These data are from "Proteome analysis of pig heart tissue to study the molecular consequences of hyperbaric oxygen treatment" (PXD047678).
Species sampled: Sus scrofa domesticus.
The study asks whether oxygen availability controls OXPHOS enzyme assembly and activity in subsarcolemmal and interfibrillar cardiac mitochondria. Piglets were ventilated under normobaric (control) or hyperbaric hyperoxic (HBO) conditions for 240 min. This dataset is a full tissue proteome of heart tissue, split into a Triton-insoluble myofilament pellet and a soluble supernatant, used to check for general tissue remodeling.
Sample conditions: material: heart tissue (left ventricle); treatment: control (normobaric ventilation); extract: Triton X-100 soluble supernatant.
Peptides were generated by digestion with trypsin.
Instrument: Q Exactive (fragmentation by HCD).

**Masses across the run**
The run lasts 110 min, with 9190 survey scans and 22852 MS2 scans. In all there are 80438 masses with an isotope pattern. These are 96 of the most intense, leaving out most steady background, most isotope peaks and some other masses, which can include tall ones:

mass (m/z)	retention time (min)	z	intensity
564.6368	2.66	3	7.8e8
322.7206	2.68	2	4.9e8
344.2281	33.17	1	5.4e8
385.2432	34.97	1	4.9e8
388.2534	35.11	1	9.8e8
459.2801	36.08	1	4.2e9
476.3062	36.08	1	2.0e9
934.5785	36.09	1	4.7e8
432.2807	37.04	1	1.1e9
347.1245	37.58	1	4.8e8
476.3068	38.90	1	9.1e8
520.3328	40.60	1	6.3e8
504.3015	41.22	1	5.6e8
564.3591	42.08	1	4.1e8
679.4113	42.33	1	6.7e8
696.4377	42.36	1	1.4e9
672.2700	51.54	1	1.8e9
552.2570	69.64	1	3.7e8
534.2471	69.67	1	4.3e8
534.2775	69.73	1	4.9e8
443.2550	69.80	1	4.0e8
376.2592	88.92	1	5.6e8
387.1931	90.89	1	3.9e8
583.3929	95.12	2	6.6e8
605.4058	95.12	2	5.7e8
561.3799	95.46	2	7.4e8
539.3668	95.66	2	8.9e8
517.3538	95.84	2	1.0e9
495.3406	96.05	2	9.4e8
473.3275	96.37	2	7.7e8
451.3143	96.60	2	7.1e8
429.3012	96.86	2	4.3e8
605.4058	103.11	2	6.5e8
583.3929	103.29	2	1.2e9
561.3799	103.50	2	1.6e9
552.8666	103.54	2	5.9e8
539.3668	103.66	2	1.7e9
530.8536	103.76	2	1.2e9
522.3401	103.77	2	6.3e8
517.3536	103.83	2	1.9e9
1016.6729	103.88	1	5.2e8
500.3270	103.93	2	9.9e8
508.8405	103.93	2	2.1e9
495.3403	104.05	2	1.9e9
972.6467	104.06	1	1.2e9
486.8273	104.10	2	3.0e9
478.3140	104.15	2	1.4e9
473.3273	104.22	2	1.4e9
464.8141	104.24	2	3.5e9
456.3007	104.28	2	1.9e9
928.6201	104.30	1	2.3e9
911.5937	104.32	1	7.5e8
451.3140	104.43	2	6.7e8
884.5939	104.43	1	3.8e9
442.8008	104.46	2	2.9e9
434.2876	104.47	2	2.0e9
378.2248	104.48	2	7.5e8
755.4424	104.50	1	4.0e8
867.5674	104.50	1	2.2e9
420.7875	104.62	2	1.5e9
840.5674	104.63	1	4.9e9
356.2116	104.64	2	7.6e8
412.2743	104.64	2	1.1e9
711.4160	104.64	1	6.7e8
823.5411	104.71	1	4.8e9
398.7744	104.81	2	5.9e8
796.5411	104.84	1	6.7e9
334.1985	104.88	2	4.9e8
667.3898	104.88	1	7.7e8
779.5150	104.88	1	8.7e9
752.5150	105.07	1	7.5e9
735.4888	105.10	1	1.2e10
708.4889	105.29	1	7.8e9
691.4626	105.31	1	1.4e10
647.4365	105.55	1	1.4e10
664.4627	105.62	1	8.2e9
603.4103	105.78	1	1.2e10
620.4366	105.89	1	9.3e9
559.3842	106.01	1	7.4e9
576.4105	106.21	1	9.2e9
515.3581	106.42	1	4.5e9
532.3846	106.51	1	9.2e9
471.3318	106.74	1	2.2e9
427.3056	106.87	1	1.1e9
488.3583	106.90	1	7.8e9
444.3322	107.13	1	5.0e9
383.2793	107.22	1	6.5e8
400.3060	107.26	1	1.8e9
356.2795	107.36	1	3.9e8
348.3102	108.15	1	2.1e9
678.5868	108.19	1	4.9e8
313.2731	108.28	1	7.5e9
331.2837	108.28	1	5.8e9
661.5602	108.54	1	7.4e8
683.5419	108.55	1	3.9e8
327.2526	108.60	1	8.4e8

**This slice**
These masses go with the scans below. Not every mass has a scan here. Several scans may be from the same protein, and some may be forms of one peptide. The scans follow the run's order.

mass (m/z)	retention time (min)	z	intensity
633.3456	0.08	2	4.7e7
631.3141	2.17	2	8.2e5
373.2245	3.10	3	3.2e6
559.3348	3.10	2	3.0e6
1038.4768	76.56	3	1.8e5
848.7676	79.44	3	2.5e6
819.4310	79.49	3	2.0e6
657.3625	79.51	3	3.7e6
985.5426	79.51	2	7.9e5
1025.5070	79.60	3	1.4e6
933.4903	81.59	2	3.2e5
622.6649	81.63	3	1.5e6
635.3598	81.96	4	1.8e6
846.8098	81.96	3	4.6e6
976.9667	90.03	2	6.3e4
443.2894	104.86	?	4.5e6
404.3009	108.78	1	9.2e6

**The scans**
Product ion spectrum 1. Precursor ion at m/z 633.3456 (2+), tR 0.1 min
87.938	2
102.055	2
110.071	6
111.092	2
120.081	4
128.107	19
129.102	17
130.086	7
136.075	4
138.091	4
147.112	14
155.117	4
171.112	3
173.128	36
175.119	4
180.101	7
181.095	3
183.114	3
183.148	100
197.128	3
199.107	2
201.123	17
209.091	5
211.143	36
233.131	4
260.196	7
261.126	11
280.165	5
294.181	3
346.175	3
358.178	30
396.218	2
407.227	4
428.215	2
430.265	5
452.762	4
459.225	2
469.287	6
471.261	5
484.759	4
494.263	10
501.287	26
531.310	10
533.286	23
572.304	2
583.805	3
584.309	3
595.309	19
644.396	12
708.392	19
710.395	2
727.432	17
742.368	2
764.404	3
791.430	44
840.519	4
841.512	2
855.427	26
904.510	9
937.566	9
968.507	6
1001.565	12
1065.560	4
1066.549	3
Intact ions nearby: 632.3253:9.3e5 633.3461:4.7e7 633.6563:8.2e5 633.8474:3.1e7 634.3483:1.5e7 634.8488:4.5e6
Peptide call: VTPIM[Oxidation]ITSM[Oxidation]LK
Confidence: very high
From: Titin (A0A8D0P1X1)
Assignments: y1-18 (129.102); y1-17 (130.086); y1 (147.112); a2 (173.128); b2-18 (183.114); b2 (201.123); y2 (260.196); b3-18 (280.165); int(PIM[Oxidation]) (358.178); y7-64^2 (396.218); y3 (407.227); y7^2 (428.215); y4-64 (430.265); y8-64^2 (452.762); int(TPIM[Oxidation]) (459.225); int(PIM[Oxidation]I) (471.261); y8^2 (484.759); y4 (494.263); y9-64^2 (501.287); y5-64 (531.310); y9^2 (533.286); int(PIM[Oxidation]IT) (572.304); y10^2 (583.805); y10^2 13C (584.309); y5 (595.309); y6-64 (644.396); y6 (708.392); y7-64 (791.430); y7 (855.427); y8-64 (904.510); y8 (968.507); y9-64 (1001.565); y9 (1065.560)

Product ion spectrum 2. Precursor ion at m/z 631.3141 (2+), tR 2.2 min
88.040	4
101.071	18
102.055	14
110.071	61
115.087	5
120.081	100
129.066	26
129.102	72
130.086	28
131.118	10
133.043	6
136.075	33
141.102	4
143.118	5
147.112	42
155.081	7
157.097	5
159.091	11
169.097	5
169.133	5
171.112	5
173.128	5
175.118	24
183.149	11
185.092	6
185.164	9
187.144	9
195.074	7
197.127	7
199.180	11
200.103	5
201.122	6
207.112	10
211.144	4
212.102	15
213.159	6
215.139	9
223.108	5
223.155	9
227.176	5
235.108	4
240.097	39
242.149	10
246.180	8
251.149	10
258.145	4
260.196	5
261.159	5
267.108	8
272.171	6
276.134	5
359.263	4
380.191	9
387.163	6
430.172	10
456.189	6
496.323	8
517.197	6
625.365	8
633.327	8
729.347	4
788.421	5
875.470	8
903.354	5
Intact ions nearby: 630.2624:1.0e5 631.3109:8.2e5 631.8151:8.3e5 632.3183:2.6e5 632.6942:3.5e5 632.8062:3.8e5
Peptide call: [Gln->pyro-Glu]-QQFSYEHIVK
Confidence: very high
From: Titin (A0A8D0P1X1)
Assignments: imm Q (101.071); imm E (102.055); imm H (110.071); imm F (120.081); y1-18 (129.102); y1-17 (130.086); imm Y (136.075); y1 (147.112); int(IV-28) (185.164); int(FS-28) (207.112); a2 (212.102); int(IV) (213.159); int(HI-28) (223.155); int(FS) (235.108); b2 (240.097); y2 (246.180); int(HI) (251.149); int(EH) (267.108); int(QF) (276.134); y3 (359.263); int(EHI) (380.191); b3 (387.163); int(YEH) (430.172); b4-18 (456.189); y4 (496.323); y5 (625.365); y6 (788.421); y7 (875.470); b7 (903.354)

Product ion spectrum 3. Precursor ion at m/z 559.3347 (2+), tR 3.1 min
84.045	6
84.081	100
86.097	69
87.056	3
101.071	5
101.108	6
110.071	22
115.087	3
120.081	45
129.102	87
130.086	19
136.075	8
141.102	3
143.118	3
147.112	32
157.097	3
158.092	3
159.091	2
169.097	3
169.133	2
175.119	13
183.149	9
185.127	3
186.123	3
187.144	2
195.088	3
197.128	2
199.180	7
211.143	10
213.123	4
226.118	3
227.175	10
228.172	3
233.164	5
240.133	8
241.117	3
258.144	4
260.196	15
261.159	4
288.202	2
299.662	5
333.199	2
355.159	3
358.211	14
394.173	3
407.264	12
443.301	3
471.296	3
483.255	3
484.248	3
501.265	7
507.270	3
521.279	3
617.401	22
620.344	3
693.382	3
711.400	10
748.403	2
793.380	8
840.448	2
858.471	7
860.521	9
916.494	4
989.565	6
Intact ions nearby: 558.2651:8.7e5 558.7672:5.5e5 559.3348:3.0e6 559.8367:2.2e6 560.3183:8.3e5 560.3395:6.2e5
Peptide call: KEGSVPIFIK
Confidence: very high
From: Titin (A0A8D0P1X1)
Assignments: imm E-18 (84.045); imm K-17 (84.081); imm L/I (86.097); a1 (101.108); imm F (120.081); y1-18 (129.102); y1-17 (130.086); y1 (147.112); int(VP-28) (169.133); int(PI-28) (183.149); int(VP) (197.128); int(PI) (211.143); int(IF-28) (233.164); b2-18 (240.133); b2-17 (241.117); b2 (258.144); y2 (260.196); int(IF) (261.159); b6^2 (299.662); int(PIF) (358.211); y3 (407.264); int(PIFI) (471.296); b5-18 (483.255); b5 (501.265); y5 (617.401); b7 (711.400); b8 (858.471); y8 (860.521); y9 (989.565)

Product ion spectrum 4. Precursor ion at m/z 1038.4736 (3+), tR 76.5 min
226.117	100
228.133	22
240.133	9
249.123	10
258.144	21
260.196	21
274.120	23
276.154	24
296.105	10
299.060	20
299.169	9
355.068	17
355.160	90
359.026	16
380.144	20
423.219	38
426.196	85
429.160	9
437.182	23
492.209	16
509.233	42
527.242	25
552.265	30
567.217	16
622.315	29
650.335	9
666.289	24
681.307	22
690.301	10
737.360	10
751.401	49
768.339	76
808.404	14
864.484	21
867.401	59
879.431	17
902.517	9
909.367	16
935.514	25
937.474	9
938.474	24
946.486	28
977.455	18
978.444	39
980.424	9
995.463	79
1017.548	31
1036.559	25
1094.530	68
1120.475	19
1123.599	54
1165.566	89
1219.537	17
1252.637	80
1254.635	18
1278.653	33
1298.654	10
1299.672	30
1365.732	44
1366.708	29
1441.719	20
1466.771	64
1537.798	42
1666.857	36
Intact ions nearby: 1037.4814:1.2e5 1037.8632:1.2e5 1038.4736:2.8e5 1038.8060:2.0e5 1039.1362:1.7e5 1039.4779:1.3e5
Peptide call: FTC[Carbamidomethyl]SAVNEAGTVSTSC[Carbamidomethyl]YLAVQVSEEFEK
Confidence: very high
From: Titin (A0A8D0P1X1)
Assignments: b2 (249.123); y2-18 (258.144); y2 (276.154); int(AVQ) (299.169); y3 (423.219); int(C[Carbamidomethyl]YL) (437.182); y4 (552.265); b5 (567.217); b6 (666.289); y5 (681.307); y6 (768.339); y7 (867.401); b8 (909.367); y8-18 (977.455); y8-17 (978.444); y8 (995.463); y9 (1094.530); b11-18 (1120.475); y10 (1165.566); b12-18 (1219.537); y11 (1278.653); y12 (1441.719)

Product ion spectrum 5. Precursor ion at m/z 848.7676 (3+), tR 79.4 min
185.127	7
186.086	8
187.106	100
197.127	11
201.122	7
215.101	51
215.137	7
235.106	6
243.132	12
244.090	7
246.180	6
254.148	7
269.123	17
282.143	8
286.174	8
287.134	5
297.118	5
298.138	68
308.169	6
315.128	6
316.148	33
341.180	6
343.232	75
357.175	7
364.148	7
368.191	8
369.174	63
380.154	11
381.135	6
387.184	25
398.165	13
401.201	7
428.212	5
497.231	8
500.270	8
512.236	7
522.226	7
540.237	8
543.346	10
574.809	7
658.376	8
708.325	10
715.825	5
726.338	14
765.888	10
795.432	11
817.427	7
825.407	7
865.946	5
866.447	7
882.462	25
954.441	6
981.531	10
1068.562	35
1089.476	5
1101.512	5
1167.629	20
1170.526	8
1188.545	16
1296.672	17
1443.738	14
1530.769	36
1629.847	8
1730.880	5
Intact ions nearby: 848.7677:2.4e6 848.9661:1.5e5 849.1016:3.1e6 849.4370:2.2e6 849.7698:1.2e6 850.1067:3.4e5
Peptide call: DVTALENATVSFEVSVSHDTVPVK
Confidence: very high
From: Titin (A0A8D0P1X1)
Assignments: int(AL) (185.127); int(NA) (186.086); a2 (187.106); int(VP) (197.127); int(VT) (201.122); b2 (215.101); int(LE-28) (215.137); int(SF) (235.106); int(LE) (243.132); int(EN) (244.090); y2 (246.180); int(NAT-18) (269.123); int(TAL) (286.174); int(NAT) (287.134); int(ENA-18) (297.118); b3-18 (298.138); int(ENA) (315.128); b3 (316.148); y3 (343.232); int(LEN) (357.175); int(SFE) (364.148); b4-18 (369.174); b4 (387.184); int(ALEN) (428.212); b5 (500.270); y5 (543.346); y6 (658.376); y14^2 (765.888); y7 (795.432); y16^2 (865.946); y16^2 13C (866.447); y8 (882.462); y9 (981.531); y10 (1068.562); y11 (1167.629); y12 (1296.672); y13 (1443.738); y14 (1530.769); y15 (1629.847); y16 (1730.880)

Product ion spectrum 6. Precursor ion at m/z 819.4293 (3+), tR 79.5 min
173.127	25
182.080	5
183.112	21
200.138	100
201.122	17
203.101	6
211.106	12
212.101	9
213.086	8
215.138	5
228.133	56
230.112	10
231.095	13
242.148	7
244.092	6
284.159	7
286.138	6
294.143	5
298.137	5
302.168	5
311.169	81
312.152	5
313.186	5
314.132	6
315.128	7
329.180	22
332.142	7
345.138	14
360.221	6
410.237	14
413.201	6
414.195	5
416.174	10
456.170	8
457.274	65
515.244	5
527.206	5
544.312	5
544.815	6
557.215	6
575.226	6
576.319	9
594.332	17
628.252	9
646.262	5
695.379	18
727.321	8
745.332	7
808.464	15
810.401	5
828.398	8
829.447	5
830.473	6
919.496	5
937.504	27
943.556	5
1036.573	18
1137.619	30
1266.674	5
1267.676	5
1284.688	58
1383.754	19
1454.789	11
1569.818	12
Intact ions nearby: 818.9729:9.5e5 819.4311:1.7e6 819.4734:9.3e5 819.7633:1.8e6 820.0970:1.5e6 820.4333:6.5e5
Peptide call: NLTVTETQDAVFTVELTHPNVK
Confidence: very high
From: Titin (A0A8D0P1X1)
Assignments: int(TV-28) (173.127); int(TV-18) (183.112); a2 (200.138); int(TV) (201.122); int(TE-28) (203.101); b2-17 (211.106); int(PN) (212.101); int(TE-18) (213.086); int(LT) (215.138); b2 (228.133); int(TQ) (230.112); int(TE) (231.095); int(QD) (244.092); int(TVT-18) (284.159); int(DAV) (286.138); int(TVT) (302.168); b3-18 (311.169); b3-17 (312.152); int(TET-18) (314.132); int(QDA) (315.128); b3 (329.180); int(TET) (332.142); int(TQD) (345.138); y3 (360.221); b4-18 (410.237); int(QDAV) (414.195); int(TQDA) (416.174); y4 (457.274); y5 (594.332); y6 (695.379); y7 (808.464); y8-18 (919.496); y8 (937.504); y9 (1036.573); y10 (1137.619); y11-18 (1266.674); y11-18 13C (1267.676); y11 (1284.688); y12 (1383.754); y13 (1454.789); y14 (1569.818)

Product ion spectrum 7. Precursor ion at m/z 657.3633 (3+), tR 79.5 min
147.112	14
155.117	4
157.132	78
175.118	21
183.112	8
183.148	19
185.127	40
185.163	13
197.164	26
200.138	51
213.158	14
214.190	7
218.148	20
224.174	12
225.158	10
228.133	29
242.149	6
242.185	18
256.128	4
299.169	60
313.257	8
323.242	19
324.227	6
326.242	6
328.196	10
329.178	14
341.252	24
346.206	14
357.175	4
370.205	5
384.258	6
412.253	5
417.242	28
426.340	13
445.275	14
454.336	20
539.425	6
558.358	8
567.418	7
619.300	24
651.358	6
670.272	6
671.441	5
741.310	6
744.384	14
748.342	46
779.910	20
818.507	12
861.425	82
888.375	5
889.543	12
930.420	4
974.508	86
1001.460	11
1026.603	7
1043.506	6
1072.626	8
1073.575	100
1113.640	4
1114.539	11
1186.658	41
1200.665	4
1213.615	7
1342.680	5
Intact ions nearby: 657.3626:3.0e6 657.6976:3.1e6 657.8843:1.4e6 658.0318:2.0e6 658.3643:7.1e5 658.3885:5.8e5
Peptide call: AINIAGETSSHAFLLVQAK
Confidence: very high
From: Titin (A0A8D0P1X1)
Assignments: y1 (147.112); a2 (157.132); b2 (185.127); y2-18 (200.138); y2 (218.148); int(IAG) (242.149); b3 (299.169); int(LLV) (326.242); y3-18 (328.196); y3-17 (329.178); y3 (346.206); a4 (384.258); b4 (412.253); y4 (445.275); y5 (558.358); y12^2 (651.358); y6 (671.441); y14^2 (744.384); y15^2 (779.910); y7 (818.507); y8 (889.543); y9 (1026.603); y10 (1113.640); y11 (1200.665)

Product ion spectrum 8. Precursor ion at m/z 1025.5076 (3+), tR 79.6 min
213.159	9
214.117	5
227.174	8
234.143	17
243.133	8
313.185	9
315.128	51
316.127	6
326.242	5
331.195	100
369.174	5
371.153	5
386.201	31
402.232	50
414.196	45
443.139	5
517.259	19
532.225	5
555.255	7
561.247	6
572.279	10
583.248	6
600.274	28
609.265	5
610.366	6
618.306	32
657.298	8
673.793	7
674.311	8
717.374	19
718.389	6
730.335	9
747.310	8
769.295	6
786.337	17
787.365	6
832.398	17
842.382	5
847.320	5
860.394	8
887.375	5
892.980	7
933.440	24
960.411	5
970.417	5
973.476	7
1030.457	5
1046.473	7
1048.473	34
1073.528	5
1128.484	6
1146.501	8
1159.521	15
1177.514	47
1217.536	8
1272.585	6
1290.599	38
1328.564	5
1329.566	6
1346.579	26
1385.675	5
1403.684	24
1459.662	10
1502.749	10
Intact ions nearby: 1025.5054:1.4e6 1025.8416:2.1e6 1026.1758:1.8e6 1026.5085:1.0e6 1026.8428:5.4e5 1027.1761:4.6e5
Peptide call: AENVWGETTSAAELLVLLEDTDVTDAPSK
Confidence: very high
From: Titin (A0A8D0P1X1)
Assignments: int(LV) (213.159); int(NV) (214.117); int(LL) (227.174); y2 (234.143); int(EL) (243.133); y3-18 (313.185); b3 (315.128); int(LLV) (326.242); y3 (331.195); int(DAPS) (371.153); a4 (386.201); y4 (402.232); b4 (414.196); y5 (517.259); a5 (572.279); b5-17 (583.248); b5 (600.274); y6 (618.306); b6 (657.298); y7 (717.374); b7 (786.337); y8 (832.398); y9 (933.440); b9-18 (970.417); y10-18 (1030.457); y10 (1048.473); b11-18 (1128.484); b11 (1146.501); y11 (1177.514); b12 (1217.536); y12-18 (1272.585); y12 (1290.599); b13-18 (1328.564); b13-18 13C (1329.566); b13 (1346.579); y13-18 (1385.675); y13 (1403.684); b14 (1459.662); y14 (1502.749)

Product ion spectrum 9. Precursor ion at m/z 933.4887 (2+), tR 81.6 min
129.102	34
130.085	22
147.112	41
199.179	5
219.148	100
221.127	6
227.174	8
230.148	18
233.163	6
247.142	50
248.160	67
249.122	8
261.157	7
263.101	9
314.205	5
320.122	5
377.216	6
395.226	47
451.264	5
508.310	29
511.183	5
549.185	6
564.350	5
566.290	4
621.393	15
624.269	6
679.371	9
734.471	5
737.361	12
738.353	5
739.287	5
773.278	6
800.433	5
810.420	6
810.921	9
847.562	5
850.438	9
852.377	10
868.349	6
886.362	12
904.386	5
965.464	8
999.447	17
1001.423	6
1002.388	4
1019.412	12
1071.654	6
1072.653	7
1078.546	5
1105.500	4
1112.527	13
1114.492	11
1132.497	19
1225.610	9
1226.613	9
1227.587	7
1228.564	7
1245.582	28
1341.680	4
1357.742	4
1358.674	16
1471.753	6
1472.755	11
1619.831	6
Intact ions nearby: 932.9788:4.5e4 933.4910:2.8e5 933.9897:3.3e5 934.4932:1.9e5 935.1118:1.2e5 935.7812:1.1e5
Peptide call: FVFDGNDHSLIILFTK
Confidence: high
From: Titin (A0A8D0P1X1)
Assignments: y1-18 (129.102); y1-17 (130.085); y1 (147.112); int(LI-28) (199.179); a2 (219.148); int(FT-28) (221.127); int(LI) (227.174); y2-18 (230.148); int(LF-28) (233.163); b2 (247.142); y2 (248.160); int(FT) (249.122); int(LF) (261.157); int(FD) (263.101); int(SLI) (314.205); int(FDG) (320.122); y3-18 (377.216); y3 (395.226); int(HSLI) (451.264); y4 (508.310); y5 (621.393); y12^2 (679.371); y6 (734.471); y14^2 (810.420); y14^2 13C (810.921); y7 (847.562); b9-17 (1002.388); b9 (1019.412); y9 (1071.654); y9 13C (1072.653); b10-18 (1114.492); b10 (1132.497); b11-18 (1227.587); b11-17 (1228.564); b11 (1245.582); y12 (1357.742); b12 (1358.674); b13 (1471.753); y13 (1472.755); y14 (1619.831)

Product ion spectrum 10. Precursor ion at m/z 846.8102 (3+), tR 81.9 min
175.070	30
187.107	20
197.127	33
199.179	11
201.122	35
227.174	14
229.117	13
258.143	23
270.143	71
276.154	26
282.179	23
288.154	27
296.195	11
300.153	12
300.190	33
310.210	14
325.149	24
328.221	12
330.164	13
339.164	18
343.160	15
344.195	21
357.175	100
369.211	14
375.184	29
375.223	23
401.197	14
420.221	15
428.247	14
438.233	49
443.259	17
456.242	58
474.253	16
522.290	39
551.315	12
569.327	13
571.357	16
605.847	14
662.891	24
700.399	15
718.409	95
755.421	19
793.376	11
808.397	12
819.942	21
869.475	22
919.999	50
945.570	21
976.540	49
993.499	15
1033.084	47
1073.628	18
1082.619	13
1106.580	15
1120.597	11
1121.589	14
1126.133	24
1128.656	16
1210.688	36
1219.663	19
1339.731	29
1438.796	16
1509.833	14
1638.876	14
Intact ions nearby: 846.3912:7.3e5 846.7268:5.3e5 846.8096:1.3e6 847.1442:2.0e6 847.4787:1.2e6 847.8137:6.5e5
Peptide call: SSISVILTVEAVEHQVKPVFVEK
Confidence: very high
From: Titin (A0A8D0P1X1)
Assignments: b2 (175.070); int(SV) (187.107); int(PV) (197.127); int(IL-28) (199.179); int(SI) (201.122); int(IL) (227.174); int(VE) (229.117); y2-18 (258.143); b3-18 (270.143); y2 (276.154); int(ISV-18) (282.179); b3 (288.154); int(VEA) (300.153); int(ISV) (300.190); int(ILT-18) (310.210); int(ILT) (328.221); int(TVE) (330.164); int(PVF) (344.195); b4-18 (357.175); b4 (375.184); y3 (375.223); b5-18 (456.242); b5 (474.253); y4 (522.290); b6-18 (569.327); y10^2 (605.847); y6-18 (700.399); y6 (718.409); y13^2 (755.421); y14^2 (819.942); y15^2 (869.475); y16^2 (919.999); y8 (945.570); y17^2 (976.540); y18^2 (1033.084); y9 (1073.628); y20^2 (1126.133); y10 (1210.688); y11 (1339.731); y12 (1438.796); y13 (1509.833); y14 (1638.876)

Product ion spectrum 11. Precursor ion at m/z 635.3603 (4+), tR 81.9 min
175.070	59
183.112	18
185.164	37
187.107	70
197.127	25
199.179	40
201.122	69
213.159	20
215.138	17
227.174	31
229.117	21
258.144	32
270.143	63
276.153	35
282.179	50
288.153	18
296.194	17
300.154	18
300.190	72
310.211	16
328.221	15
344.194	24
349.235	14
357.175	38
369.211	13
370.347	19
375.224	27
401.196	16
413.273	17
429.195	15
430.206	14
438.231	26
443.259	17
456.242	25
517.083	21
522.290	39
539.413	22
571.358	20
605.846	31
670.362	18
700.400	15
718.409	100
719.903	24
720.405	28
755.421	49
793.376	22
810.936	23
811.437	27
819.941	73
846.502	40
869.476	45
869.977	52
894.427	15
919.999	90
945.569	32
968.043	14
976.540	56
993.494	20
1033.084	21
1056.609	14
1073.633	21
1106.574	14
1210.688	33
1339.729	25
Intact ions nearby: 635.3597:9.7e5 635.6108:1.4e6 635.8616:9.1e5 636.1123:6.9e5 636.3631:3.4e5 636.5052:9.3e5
Same neutral mass as scan 10, in a different charge state and at about the same time. Recurring here: scan 10's y10^2, y11, y13^2, y14^2, y15^2, y16^2, y17^2 and y18^2.
Peptide call: SSISVILTVEAVEHQVKPVFVEK
Confidence: very high
From: Titin (A0A8D0P1X1)
Assignments: b2 (175.070); int(SI-18) (183.112); int(VI-28) (185.164); int(SV) (187.107); int(PV) (197.127); int(IL-28) (199.179); int(SI) (201.122); int(VI) (213.159); int(LT) (215.138); int(IL) (227.174); int(VE) (229.117); y2-18 (258.144); b3-18 (270.143); y2 (276.153); int(ISV-18) (282.179); b3 (288.153); int(VEA) (300.154); int(ISV) (300.190); int(ILT-18) (310.211); int(ILT) (328.221); int(PVF) (344.194); b4-18 (357.175); y3 (375.224); int(ISVI) (413.273); int(EAVE) (429.195); b5-18 (456.242); y4 (522.290); y10^2 (605.846); y11^2 (670.362); y6-18 (700.400); y6 (718.409); y12^2 (719.903); y12^2 13C (720.405); y13^2 (755.421); y14-18^2 (810.936); y14-18^2 13C (811.437); y14^2 (819.941); y7 (846.502); y15^2 (869.476); y15^2 13C (869.977); y16^2 (919.999); y8 (945.569); y17^2 (976.540); y18^2 (1033.084); y9-17 (1056.609); y9 (1073.633); y10 (1210.688); y11 (1339.729)

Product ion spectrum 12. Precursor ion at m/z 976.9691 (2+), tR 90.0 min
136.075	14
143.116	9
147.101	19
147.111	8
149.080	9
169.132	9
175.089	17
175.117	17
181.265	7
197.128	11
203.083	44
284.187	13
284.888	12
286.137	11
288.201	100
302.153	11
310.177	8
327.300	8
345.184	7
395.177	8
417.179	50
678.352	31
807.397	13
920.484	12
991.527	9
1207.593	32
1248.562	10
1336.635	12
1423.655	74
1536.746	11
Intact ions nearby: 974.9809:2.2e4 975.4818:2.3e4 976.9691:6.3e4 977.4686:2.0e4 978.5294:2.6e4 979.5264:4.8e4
Peptide call: MAVDISESEAIEAGFDLR
Confidence: very high
From: Titin (A0A8D0P1X1)
Assignments: a2 (175.089); y1 (175.117); b2 (203.083); int(AVD) (286.137); y2 (288.201); b3 (302.153); b4 (417.179); y6 (678.352); y7 (807.397); y8 (920.484); y9 (991.527); y11 (1207.593); y12 (1336.635); y13 (1423.655); y14 (1536.746)

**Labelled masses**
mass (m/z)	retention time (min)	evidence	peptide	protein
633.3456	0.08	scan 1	VTPIM[Oxidation]ITSM[Oxidation]LK	Titin (A0A8D0P1X1)
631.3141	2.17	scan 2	[Gln->pyro-Glu]-QQFSYEHIVK	Titin (A0A8D0P1X1)
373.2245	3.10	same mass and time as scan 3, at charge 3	KEGSVPIFIK	Titin (A0A8D0P1X1)
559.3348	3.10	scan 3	KEGSVPIFIK	Titin (A0A8D0P1X1)
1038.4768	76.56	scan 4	FTC[Carbamidomethyl]SAVNEAGTVSTSC[Carbamidomethyl]YLAVQVSEEFEK	Titin (A0A8D0P1X1)
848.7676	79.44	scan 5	DVTALENATVSFEVSVSHDTVPVK	Titin (A0A8D0P1X1)
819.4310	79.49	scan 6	NLTVTETQDAVFTVELTHPNVK	Titin (A0A8D0P1X1)
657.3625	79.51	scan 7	AINIAGETSSHAFLLVQAK	Titin (A0A8D0P1X1)
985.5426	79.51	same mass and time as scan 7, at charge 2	AINIAGETSSHAFLLVQAK	Titin (A0A8D0P1X1)
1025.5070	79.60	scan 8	AENVWGETTSAAELLVLLEDTDVTDAPSK	Titin (A0A8D0P1X1)
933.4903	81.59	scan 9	FVFDGNDHSLIILFTK	Titin (A0A8D0P1X1)
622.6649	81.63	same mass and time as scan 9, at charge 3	FVFDGNDHSLIILFTK	Titin (A0A8D0P1X1)
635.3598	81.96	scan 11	SSISVILTVEAVEHQVKPVFVEK	Titin (A0A8D0P1X1)
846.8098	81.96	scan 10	SSISVILTVEAVEHQVKPVFVEK	Titin (A0A8D0P1X1)
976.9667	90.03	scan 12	MAVDISESEAIEAGFDLR	Titin (A0A8D0P1X1)
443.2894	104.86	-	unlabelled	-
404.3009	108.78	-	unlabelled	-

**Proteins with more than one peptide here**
- Scans 1, 2, 3, 4, 5, 6, 7, 8, 9, 10, 11 and 12: 11 peptides of Titin (A0A8D0P1X1). These scans cover residues 968-995, 1234-1251, 1489-1511, 2103-2121, 2665-2686, 2753-2776, 2916-2926, 3571-3580, 3624-3639, 3767-3795 and 3844-3853 of its 27034 residues.